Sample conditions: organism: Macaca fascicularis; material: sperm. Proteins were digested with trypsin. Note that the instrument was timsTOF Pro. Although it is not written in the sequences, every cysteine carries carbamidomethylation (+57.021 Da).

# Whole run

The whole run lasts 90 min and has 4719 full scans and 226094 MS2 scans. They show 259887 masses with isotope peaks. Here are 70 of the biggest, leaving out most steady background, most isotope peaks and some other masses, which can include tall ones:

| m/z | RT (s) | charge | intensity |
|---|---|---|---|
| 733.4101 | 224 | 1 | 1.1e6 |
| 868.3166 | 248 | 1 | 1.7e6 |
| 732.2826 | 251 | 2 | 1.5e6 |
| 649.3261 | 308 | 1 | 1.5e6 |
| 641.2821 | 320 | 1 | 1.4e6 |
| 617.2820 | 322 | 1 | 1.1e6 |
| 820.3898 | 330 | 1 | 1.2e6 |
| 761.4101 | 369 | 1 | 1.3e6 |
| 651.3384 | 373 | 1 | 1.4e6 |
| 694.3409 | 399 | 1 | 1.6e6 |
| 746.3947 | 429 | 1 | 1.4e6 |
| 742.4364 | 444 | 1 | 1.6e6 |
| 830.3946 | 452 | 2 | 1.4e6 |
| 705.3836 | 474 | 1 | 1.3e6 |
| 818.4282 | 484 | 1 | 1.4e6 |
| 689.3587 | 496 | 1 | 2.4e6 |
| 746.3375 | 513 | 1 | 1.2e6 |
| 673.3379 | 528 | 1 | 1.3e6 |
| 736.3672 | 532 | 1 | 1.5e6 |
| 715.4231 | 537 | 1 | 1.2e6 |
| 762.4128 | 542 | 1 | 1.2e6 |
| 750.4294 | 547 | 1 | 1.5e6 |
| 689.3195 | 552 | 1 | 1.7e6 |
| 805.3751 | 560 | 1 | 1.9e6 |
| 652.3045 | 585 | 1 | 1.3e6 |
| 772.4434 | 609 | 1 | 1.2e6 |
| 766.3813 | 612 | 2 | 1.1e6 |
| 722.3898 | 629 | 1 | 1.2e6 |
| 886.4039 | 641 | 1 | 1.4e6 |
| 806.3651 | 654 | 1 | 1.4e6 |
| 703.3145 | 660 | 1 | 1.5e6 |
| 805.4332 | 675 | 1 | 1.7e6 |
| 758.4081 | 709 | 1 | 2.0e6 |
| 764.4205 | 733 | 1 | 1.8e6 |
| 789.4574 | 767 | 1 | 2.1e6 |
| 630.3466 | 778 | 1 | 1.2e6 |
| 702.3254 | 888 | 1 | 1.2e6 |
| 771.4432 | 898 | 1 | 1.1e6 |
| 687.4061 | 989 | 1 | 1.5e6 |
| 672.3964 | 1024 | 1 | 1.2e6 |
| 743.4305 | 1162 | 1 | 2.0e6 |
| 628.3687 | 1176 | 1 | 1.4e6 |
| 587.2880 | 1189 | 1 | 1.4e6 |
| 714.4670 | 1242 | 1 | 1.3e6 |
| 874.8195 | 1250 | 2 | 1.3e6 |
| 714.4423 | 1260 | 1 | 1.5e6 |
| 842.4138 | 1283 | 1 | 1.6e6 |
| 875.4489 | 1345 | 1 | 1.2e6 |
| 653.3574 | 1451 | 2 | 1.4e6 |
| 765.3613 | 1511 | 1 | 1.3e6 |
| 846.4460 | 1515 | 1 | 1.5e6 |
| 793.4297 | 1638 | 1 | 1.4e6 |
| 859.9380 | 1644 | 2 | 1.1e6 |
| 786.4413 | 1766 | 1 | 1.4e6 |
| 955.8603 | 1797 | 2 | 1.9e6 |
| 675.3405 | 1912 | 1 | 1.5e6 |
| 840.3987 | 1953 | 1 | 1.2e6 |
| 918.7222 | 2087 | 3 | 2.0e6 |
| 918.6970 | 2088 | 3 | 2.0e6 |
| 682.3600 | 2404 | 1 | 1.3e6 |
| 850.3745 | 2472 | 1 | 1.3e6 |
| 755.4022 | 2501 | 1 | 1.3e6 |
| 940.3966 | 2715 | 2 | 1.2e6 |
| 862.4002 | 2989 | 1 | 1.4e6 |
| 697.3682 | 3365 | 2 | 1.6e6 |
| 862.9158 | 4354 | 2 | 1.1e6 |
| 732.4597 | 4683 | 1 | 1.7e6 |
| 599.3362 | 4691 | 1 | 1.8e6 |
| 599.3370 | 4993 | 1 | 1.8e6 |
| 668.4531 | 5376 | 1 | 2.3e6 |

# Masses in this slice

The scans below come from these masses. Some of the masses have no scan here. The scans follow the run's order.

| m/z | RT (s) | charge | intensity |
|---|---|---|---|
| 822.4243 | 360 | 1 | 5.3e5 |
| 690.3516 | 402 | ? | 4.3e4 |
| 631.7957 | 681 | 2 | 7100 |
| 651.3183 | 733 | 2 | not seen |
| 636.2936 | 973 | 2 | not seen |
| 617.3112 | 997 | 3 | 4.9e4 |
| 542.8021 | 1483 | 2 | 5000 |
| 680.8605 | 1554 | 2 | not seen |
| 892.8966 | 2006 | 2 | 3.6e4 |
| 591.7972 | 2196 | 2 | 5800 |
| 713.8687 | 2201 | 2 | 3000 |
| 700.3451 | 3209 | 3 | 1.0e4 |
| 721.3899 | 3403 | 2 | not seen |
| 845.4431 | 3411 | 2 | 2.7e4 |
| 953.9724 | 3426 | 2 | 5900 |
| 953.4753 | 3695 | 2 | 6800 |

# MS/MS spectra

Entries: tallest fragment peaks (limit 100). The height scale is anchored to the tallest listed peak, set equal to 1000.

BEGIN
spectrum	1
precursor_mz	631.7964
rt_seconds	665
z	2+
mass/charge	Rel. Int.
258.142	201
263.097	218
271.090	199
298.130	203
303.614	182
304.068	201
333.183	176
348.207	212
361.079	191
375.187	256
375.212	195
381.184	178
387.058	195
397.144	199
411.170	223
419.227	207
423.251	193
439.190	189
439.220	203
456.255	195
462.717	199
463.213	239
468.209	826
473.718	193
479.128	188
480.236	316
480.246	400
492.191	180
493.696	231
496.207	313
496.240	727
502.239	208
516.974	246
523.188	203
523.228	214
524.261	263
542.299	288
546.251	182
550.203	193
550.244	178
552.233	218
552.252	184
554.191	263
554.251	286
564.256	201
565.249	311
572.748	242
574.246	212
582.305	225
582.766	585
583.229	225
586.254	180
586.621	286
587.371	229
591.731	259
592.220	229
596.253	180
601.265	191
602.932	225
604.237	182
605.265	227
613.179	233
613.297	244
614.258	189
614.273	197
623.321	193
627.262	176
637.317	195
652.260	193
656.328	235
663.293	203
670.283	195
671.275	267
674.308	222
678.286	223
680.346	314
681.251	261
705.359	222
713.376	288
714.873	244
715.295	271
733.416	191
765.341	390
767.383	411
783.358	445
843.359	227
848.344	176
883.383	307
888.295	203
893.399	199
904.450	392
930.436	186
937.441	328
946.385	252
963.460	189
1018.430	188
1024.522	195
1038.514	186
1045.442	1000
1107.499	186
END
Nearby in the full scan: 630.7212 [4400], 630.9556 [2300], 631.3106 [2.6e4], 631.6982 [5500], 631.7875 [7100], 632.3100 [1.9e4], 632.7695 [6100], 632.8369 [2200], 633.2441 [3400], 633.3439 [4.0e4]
Fragment annotation:
m/z 333.183: y3 +DAK
m/z 480.246: y4 +F
m/z 680.346: y6 +SI
m/z 767.383: y7 +S
m/z 904.450: y8 +H
m/z 496.240: y9(2+) +S
m/z 496.207: b5
m/z 670.283: b7 +SS
m/z 783.358: b8 +I
m/z 930.436: b9 +F
m/z 1045.442: b10 +D
m/z 523.228: b10(2+)
m/z 463.213: y4-NH3
m/z 375.187: y7-H2O(2+)
m/z 652.260: b7-H2O
m/z 765.341: b8-H2O
m/z 397.144: internal GDSH
Sequence: VGDSHSSIFDAK 99%

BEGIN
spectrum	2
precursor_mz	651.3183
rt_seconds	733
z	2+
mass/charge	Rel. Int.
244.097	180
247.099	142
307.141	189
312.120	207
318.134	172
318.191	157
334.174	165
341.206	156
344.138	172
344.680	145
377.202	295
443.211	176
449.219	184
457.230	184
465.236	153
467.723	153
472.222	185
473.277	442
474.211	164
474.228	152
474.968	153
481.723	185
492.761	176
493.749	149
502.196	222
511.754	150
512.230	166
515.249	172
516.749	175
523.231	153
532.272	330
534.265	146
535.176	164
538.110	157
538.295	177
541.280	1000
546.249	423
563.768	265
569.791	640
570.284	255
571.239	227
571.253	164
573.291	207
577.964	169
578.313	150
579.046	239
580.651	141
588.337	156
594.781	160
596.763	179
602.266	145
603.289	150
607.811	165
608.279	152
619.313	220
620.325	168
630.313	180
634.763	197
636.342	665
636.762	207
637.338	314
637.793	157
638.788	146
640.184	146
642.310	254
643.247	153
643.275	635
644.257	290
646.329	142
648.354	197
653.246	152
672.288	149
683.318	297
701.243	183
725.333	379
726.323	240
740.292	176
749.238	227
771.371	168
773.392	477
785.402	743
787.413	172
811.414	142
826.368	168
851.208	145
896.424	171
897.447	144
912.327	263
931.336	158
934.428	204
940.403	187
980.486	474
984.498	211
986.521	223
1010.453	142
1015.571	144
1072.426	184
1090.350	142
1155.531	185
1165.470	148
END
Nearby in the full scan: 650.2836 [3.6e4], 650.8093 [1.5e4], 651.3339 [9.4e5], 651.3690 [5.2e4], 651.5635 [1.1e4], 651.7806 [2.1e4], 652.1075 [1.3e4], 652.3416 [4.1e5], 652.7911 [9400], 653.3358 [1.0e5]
Fragment annotation:
m/z 377.202: y3 +TEK
m/z 648.354: y6 +AIS
m/z 785.402: y7 +H
m/z 457.230: y8(2+) +Q
m/z 984.498: y9 +A
m/z 492.761: y9(2+)
m/z 541.280: y10(2+) +P
m/z 569.791: y11(2+) +G
m/z 725.333: b7
m/z 1155.531: b11
m/z 896.424: y8-NH3
m/z 532.272: y10-H2O(2+)
m/z 642.310: parent-H2O(2+)
Sequence: YGPAQHAISTEK 99%

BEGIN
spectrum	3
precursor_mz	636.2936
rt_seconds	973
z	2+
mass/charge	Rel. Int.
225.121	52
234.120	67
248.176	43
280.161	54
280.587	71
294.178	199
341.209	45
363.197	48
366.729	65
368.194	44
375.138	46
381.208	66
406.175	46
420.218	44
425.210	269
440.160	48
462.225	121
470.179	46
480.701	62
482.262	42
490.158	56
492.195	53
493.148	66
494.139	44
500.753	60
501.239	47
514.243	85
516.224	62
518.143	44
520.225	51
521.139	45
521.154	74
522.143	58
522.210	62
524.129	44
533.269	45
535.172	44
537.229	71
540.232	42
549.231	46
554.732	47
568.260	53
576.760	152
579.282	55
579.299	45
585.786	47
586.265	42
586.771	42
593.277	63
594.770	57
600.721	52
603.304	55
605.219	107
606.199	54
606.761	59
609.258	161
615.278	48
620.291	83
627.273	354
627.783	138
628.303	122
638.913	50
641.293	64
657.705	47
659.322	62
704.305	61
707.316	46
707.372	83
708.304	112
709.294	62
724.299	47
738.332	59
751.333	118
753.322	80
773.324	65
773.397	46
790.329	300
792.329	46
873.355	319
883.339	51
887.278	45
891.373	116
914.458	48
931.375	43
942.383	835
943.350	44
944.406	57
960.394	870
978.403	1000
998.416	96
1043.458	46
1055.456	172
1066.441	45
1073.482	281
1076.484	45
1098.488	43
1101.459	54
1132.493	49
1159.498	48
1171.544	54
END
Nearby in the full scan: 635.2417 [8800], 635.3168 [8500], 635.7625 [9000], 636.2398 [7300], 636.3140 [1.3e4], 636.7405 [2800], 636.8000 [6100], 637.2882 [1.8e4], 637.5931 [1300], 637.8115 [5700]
Fragment annotation:
m/z 425.210: y3 +SYR
m/z 540.232: y4 +D
m/z 627.273: y5 +S
m/z 790.329: y6 +Y
m/z 891.373: y7 +T
m/z 960.394: y8 +S(-h2o)
m/z 480.701: y8(2+)
m/z 1073.482: y9 +I
m/z 381.208: b4
m/z 482.262: b5 +T
m/z 609.258: y5-H2O
m/z 873.355: y7-H2O
m/z 942.383: y8-H2O
m/z 1055.456: y9-H2O
m/z 576.760: y10-H2O(2+)
m/z 294.178: b3-H2O
m/z 363.197: b4-H2O
m/z 627.783: parent-NH3(2+)
m/z 280.161: internal PIS(-h2o)
Sequence: TPIS(-h2o)TYSDSYR 40%; else TPIST(-h2o)YSDSYR 30%; else T(-h2o)PISTYSDSYR 20%

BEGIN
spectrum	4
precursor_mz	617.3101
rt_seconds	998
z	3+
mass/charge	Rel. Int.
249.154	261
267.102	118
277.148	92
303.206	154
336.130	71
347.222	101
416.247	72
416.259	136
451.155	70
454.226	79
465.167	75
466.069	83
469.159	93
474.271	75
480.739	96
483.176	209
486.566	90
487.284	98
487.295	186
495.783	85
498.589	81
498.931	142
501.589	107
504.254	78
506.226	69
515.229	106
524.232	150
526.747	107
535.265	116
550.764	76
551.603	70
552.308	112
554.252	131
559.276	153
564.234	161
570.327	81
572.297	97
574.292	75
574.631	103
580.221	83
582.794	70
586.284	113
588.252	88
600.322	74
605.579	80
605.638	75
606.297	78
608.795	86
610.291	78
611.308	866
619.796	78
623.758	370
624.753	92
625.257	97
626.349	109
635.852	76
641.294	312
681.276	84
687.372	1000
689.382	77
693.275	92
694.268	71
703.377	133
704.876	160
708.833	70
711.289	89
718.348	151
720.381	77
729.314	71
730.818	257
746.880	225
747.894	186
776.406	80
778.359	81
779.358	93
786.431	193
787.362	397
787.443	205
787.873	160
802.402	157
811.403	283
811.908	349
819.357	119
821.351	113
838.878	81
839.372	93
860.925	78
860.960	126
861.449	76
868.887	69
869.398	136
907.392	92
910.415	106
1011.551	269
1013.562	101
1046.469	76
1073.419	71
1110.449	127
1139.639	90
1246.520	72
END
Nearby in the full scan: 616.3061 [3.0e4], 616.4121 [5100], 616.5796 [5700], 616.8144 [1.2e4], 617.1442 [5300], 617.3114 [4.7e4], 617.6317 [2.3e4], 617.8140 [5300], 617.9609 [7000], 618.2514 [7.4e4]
Fragment annotation:
m/z 416.259: y3 +LQR
m/z 487.295: y4 +A
m/z 687.372: y6 +AE
m/z 786.431: y7 +V
m/z 1011.551: y9 +PQ
m/z 1139.639: y10 +K
m/z 570.327: y10(2+)
m/z 703.377: y12(2+) +HE
m/z 746.880: y13(2+) +S
m/z 811.403: y14(2+) +E
m/z 711.289: b6
m/z 839.372: b7 +K
m/z 802.402: y14-H2O(2+)
m/z 564.234: b5-H2O
m/z 693.275: b6-H2O
m/z 1046.469: b9-H2O
m/z 524.232: b9-NH3(2+)
m/z 608.795: b11-H2O(2+)
m/z 708.833: b13-H2O(2+)
m/z 611.308: parent-H2O(3+)
m/z 811.908: y14(2+) M+1
Sequence: EVESHEKPQVAEALQR 99%

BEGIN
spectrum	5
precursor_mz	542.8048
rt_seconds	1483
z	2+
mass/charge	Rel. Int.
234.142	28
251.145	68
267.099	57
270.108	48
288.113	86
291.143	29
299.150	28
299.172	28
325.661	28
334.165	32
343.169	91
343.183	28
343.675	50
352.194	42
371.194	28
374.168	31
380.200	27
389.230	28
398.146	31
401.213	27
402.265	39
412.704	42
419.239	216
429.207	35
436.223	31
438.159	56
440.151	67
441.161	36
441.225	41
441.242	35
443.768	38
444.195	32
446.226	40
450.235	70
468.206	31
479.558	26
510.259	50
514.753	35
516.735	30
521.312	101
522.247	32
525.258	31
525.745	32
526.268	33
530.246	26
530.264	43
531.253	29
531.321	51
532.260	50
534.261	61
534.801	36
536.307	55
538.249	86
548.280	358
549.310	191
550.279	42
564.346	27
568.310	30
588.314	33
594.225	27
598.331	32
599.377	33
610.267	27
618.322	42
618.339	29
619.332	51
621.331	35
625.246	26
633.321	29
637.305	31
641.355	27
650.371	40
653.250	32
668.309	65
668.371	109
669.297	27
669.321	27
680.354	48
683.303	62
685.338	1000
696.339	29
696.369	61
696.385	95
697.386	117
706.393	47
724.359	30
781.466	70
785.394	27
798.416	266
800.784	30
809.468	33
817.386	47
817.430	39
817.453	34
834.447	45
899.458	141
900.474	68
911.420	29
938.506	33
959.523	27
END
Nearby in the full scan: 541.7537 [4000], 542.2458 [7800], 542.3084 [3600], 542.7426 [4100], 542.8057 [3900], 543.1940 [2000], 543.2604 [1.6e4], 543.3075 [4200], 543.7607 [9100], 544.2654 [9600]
Fragment annotation:
m/z 536.307: y4
m/z 251.145: b2 +HL
m/z 436.223: b4 +QG
m/z 549.310: b5 +L
m/z 696.385: b6 +F
m/z 809.468: b7 +L
m/z 938.506: b8 +E
m/z 817.453: y7-NH3
m/z 781.466: a7
Sequence: HLQGLFLEK 90%

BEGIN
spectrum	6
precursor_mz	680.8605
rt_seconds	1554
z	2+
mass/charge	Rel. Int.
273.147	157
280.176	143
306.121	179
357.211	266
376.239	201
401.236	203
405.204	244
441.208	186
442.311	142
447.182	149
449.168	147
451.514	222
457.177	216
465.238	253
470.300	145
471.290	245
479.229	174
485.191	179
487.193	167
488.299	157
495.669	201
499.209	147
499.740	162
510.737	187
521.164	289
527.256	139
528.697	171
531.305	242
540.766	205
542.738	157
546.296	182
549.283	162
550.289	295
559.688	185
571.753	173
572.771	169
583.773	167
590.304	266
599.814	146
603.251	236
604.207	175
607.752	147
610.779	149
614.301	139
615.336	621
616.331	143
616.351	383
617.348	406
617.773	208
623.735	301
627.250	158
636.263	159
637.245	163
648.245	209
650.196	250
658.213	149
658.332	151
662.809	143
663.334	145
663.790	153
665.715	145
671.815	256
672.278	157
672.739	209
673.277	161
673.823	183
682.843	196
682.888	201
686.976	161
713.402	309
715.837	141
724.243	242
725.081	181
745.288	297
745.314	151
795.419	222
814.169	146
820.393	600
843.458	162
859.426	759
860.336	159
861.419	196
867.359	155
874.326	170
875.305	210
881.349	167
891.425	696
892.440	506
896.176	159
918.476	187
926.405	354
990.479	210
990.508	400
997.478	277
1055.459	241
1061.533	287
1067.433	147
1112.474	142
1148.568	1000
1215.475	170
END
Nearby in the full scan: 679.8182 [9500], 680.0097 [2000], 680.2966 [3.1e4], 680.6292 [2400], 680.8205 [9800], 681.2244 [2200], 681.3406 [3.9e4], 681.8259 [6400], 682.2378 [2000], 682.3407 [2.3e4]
Fragment annotation:
m/z 590.304: y5
m/z 820.393: y7 +TE
m/z 891.425: y8 +A
m/z 990.508: y9 +V
m/z 1061.533: y10 +A
m/z 1148.568: y11 +S
m/z 470.300: b5
Sequence: LVSAVATEISQDK 90%

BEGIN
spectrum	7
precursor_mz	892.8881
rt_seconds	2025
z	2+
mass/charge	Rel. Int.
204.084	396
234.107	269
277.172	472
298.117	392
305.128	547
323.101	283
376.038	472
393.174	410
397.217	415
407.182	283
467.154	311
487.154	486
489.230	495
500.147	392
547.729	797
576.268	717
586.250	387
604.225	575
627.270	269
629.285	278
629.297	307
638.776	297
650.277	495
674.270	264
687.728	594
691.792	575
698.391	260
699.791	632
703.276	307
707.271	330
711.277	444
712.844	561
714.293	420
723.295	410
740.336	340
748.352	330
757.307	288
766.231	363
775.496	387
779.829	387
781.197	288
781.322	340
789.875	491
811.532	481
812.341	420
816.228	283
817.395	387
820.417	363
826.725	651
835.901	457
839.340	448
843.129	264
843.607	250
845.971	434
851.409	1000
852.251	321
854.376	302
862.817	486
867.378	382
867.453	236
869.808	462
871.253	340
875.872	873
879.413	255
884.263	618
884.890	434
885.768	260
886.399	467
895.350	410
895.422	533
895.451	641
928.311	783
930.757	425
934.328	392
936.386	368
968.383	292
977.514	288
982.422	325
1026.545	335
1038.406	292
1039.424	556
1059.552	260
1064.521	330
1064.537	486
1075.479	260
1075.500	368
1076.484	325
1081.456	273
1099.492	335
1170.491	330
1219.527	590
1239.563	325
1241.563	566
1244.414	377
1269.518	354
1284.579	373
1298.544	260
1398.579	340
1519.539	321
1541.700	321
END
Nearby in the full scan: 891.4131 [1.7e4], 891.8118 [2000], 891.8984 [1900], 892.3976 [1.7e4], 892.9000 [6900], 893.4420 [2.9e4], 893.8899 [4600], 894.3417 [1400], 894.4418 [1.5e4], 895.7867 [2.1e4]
Fragment annotation:
m/z 489.230: y4
m/z 576.268: y5 +S
m/z 817.395: y7 +IQ
m/z 1075.500: y9 +EE
m/z 1398.579: y11 +CY
m/z 699.791: y11(2+)
m/z 839.340: b7
m/z 968.383: b8 +E
m/z 1081.456: b9 +I
Sequence: APFACYEEIQSQADR 35%

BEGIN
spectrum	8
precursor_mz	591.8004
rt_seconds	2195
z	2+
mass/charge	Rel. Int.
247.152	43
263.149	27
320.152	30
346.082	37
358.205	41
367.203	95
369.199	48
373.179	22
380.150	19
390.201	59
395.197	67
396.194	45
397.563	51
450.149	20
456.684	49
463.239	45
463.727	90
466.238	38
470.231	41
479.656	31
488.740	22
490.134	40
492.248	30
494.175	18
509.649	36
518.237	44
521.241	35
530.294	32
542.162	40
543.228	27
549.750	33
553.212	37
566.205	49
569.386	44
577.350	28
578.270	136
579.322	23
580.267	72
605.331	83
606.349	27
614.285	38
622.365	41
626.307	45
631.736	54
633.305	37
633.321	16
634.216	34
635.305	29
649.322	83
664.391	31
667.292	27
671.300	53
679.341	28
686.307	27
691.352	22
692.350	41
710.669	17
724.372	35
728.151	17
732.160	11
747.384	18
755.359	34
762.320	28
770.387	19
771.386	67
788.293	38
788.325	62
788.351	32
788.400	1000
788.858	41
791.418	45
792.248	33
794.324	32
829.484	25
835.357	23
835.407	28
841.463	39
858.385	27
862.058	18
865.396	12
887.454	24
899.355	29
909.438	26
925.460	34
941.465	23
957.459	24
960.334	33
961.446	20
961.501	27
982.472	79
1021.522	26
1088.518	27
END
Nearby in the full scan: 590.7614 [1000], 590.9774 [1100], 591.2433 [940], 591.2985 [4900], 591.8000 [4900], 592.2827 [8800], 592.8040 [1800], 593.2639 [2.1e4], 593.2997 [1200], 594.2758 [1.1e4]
Fragment annotation:
m/z 390.201: y4
m/z 521.241: y5 +M
m/z 578.270: y6 +G
m/z 691.352: y7 +I
m/z 788.400: y8 +P
m/z 925.460: y9 +H
m/z 463.239: y9(2+)
m/z 982.472: y10 +G
m/z 395.197: b4
m/z 492.248: b5 +P
m/z 605.331: b6 +I
m/z 373.179: y4-NH3
m/z 770.387: y8-H2O
m/z 771.386: y8-NH3
m/z 367.203: a4
Sequence: SLGHPIGMSGAR 99%

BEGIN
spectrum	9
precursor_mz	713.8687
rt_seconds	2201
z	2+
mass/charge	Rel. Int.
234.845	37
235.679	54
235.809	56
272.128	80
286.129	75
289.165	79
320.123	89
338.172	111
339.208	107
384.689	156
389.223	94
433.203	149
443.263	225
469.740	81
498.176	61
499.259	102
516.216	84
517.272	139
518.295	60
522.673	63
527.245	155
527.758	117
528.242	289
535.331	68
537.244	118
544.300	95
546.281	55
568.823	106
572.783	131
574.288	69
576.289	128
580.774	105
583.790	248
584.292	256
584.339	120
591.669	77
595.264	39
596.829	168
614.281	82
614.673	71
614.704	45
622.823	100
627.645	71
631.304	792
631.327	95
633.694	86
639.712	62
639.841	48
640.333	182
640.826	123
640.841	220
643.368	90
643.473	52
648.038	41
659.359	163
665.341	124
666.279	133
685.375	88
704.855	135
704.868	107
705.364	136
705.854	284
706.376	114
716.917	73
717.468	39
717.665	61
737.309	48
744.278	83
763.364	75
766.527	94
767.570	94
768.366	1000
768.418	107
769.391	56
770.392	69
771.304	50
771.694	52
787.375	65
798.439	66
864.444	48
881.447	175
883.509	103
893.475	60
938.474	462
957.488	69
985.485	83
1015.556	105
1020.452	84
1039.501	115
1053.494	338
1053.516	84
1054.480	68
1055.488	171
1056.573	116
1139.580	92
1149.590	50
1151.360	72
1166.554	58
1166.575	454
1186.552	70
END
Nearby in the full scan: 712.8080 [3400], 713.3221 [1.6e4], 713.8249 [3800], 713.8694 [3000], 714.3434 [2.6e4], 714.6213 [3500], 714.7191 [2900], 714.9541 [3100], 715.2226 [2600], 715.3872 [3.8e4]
Fragment annotation:
m/z 289.165: y2 +NR
m/z 517.272: y4 +EV
m/z 631.327: y5 +N
m/z 768.366: y6 +H
m/z 384.689: y6(2+)
m/z 881.447: y7 +L
m/z 938.474: y8 +G
m/z 469.740: y8(2+)
m/z 1053.516: y9 +D
m/z 527.245: y9(2+)
m/z 1166.575: y10 +L
m/z 583.790: y10(2+)
m/z 640.333: y11(2+) +L
m/z 546.281: b5
m/z 659.359: b6 +L
m/z 1039.501: b9 +HNE
m/z 272.128: y2-NH3
m/z 499.259: y4-H2O
m/z 614.281: y5-NH3
m/z 864.444: y7-NH3
m/z 518.295: a5
m/z 704.868: parent-H2O(2+)
m/z 705.364: parent-NH3(2+)
m/z 584.292: y10(2+) M+1
Sequence: FLLDGLHNEVNR 99%

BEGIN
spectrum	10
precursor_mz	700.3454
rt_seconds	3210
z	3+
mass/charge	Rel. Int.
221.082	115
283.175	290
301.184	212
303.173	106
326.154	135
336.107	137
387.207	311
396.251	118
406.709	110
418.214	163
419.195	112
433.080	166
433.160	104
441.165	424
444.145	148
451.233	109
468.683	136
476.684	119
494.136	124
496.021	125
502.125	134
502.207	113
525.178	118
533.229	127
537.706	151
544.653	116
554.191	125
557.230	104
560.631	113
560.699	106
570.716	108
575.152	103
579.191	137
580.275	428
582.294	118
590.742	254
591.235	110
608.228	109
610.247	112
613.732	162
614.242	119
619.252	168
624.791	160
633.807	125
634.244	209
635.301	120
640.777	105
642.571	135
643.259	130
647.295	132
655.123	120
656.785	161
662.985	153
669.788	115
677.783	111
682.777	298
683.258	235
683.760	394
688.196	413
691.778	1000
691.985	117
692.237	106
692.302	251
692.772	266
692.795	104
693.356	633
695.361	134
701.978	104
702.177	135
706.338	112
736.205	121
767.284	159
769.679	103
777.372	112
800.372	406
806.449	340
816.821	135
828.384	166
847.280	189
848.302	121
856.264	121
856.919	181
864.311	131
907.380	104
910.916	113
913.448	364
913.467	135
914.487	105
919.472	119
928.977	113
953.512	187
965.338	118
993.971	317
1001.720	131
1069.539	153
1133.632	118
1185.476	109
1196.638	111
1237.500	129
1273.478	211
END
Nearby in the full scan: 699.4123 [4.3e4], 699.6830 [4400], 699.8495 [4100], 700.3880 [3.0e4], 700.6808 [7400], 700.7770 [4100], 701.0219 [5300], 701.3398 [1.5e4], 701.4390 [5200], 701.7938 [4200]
Fragment annotation:
m/z 303.173: y2 +QR
m/z 580.275: y4 +YN
m/z 693.356: y5 +L
m/z 806.449: y6 +L
m/z 953.512: y7 +F
m/z 1196.638: y9 +KD
m/z 800.372: y12(2+) +CQD
m/z 856.919: y13(2+) +L
m/z 913.467: y14(2+) +L
m/z 387.207: b3 +LCL
m/z 647.295: b10(2+)
Sequence: LCLLCQDKDFLLYNQR 99%

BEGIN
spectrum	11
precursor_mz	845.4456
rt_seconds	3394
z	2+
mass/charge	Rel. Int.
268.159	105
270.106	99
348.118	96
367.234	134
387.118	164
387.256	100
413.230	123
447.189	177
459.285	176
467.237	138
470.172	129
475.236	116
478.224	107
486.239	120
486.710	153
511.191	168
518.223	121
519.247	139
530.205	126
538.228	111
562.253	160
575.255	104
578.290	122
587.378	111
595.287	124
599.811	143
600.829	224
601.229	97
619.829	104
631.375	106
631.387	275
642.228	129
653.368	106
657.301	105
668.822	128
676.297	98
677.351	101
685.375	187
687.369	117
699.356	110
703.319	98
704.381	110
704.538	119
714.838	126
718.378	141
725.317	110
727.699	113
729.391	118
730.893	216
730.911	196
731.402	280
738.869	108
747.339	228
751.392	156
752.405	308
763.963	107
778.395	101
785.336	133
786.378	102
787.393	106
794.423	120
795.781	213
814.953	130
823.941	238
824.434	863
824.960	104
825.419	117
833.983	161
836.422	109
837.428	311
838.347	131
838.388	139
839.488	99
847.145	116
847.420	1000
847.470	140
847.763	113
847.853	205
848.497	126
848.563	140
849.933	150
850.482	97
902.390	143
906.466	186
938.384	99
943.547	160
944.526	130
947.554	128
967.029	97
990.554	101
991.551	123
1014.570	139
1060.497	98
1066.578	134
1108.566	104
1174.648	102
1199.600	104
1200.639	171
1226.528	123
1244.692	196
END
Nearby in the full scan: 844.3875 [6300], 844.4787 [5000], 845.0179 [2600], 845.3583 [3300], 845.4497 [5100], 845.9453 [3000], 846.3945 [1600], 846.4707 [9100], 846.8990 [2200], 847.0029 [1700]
Fragment annotation:
m/z 459.285: y5
m/z 943.547: y9
m/z 752.405: y15(2+)
m/z 575.255: b5
m/z 676.297: b6 +T
m/z 747.339: b7 +A
m/z 1060.497: b10 +EAI
m/z 699.356: b13-H2O(2+)
Sequence: WPYAGTAEAIK(carb)ALGAK 35%

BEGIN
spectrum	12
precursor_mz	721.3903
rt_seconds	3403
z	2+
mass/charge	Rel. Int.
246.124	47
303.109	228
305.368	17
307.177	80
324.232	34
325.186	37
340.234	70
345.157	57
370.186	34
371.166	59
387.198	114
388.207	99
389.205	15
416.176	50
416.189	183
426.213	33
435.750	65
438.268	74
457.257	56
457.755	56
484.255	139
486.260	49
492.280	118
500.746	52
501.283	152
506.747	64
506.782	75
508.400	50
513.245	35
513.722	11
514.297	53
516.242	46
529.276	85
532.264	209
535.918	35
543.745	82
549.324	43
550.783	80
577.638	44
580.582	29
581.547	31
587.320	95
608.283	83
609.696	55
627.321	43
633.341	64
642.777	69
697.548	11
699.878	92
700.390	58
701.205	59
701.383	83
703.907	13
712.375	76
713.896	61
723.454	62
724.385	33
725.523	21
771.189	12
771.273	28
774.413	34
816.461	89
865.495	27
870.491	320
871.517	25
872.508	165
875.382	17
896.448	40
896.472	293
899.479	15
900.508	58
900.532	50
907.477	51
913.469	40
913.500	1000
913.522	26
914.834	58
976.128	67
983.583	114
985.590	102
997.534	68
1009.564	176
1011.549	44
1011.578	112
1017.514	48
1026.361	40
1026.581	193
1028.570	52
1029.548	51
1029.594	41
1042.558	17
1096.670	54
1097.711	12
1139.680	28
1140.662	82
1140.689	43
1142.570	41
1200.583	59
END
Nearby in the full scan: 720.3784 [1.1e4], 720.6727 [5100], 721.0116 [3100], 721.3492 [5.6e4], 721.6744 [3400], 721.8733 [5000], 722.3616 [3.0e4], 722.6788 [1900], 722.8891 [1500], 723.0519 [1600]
Fragment annotation:
m/z 532.264: y4
m/z 816.461: y6 +K(carb)L
m/z 913.500: y7 +P
m/z 457.257: y7(2+)
m/z 1026.581: y8 +L
m/z 1139.680: y9 +L
m/z 303.109: b3 +AAC
m/z 416.189: b4 +L
m/z 529.276: b5 +L
m/z 896.472: y7-NH3
m/z 1009.564: y8-NH3
m/z 501.283: a5
m/z 712.375: parent-H2O(2+)
m/z 345.157: internal ACL
m/z 484.255: internal CLLP
m/z 457.755: y7(2+) M+1
Sequence: AACLLPK(carb)LDELR 40%

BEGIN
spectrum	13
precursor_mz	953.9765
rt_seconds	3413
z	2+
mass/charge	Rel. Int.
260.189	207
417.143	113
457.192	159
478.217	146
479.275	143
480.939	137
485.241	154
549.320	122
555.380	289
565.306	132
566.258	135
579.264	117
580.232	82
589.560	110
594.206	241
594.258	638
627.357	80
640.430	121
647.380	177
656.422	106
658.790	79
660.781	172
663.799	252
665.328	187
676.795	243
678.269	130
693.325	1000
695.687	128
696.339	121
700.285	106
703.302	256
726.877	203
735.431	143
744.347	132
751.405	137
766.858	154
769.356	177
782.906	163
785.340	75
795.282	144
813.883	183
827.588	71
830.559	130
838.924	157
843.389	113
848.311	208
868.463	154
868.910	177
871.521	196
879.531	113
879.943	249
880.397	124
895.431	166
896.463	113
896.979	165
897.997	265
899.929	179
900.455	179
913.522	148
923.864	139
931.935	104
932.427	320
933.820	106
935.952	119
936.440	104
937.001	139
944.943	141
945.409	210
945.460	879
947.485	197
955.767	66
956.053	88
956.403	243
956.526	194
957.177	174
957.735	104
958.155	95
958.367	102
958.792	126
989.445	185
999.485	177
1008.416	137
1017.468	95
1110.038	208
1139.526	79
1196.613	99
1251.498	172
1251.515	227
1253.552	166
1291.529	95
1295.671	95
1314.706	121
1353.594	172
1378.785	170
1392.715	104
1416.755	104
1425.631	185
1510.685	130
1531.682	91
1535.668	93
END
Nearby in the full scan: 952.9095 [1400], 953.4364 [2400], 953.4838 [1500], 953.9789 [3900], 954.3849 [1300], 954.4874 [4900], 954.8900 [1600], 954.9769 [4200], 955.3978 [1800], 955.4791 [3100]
Fragment annotation:
m/z 260.189: y2 +LK
m/z 555.380: y5 +PVV
m/z 656.422: y6 +T
m/z 913.522: y8 +QE
m/z 782.906: y13(2+)
m/z 896.463: y16(2+) +GGL
m/z 457.192: b5
m/z 594.258: b6 +H
m/z 693.325: b7 +V
m/z 1251.515: b11
m/z 676.795: b12(2+) +T
m/z 1196.613: y10-H2O
m/z 1295.671: y11-H2O
m/z 1531.682: b14-NH3
m/z 566.258: a6
m/z 665.328: a7
m/z 945.460: parent-NH3(2+)
Sequence: DGGLNHVWDQETPVVLK 85%

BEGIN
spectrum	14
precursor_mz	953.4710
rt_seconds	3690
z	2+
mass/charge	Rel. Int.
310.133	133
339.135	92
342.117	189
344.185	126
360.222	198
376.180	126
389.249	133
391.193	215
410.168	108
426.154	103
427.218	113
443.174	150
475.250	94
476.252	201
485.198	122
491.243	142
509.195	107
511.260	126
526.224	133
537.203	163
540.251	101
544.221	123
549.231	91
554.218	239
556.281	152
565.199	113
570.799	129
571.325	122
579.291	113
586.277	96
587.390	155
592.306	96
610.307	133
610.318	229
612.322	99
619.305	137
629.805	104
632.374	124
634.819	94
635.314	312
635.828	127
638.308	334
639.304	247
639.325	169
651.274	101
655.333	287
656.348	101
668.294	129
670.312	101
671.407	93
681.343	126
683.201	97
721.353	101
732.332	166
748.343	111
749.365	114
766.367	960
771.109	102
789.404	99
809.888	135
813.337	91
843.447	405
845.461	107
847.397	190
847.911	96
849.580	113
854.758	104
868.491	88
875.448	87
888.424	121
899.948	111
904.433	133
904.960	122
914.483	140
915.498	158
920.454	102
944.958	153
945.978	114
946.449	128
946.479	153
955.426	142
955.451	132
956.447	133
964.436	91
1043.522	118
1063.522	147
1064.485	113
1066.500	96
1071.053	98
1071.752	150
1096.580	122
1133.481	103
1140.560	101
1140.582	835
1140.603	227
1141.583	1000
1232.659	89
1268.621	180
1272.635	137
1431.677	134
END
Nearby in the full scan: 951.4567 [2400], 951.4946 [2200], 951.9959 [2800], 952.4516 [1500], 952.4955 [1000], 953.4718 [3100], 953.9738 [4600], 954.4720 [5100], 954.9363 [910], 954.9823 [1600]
Fragment annotation:
m/z 389.249: y3 +TLR
m/z 843.447: y7
m/z 914.483: y8 +A
m/z 1043.522: y9 +E
m/z 1140.582: y10 +P
m/z 570.799: y10(2+)
m/z 1268.621: y11 +Q
m/z 634.819: y11(2+)
m/z 1431.677: y12 +Y
m/z 847.397: y14(2+) +FD
m/z 360.222: b3 +VLF
m/z 475.250: b4 +D
m/z 638.308: b5 +Y
m/z 766.367: b6 +Q
m/z 610.318: a5
m/z 944.958: parent-NH3(2+)
m/z 376.180: internal LFD
m/z 554.218: internal FDYQ
m/z 1141.583: y10 M+1
Sequence: VLFDYQPEAPDELTLR 99%

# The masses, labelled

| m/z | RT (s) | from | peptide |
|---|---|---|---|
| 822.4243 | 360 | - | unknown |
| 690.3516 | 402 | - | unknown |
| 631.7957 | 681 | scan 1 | VGDSHSSIFDAK |
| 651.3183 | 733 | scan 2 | YGPAQHAISTEK |
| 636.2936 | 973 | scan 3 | TPIS(-h2o)TYSDSYR (site uncertain) |
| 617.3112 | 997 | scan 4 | EVESHEKPQVAEALQR |
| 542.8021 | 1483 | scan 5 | HLQGLFLEK |
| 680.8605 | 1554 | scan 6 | LVSAVATEISQDK |
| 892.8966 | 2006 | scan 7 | APFACYEEIQSQADR (only a guess) |
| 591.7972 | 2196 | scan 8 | SLGHPIGMSGAR |
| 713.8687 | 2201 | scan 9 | FLLDGLHNEVNR |
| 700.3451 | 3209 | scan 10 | LCLLCQDKDFLLYNQR |
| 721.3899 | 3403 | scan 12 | AACLLPK(carb)LDELR (only a guess) |
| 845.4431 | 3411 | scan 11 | WPYAGTAEAIK(carb)ALGAK (only a guess) |
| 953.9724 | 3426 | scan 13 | DGGLNHVWDQETPVVLK |
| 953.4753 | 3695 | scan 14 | VLFDYQPEAPDELTLR |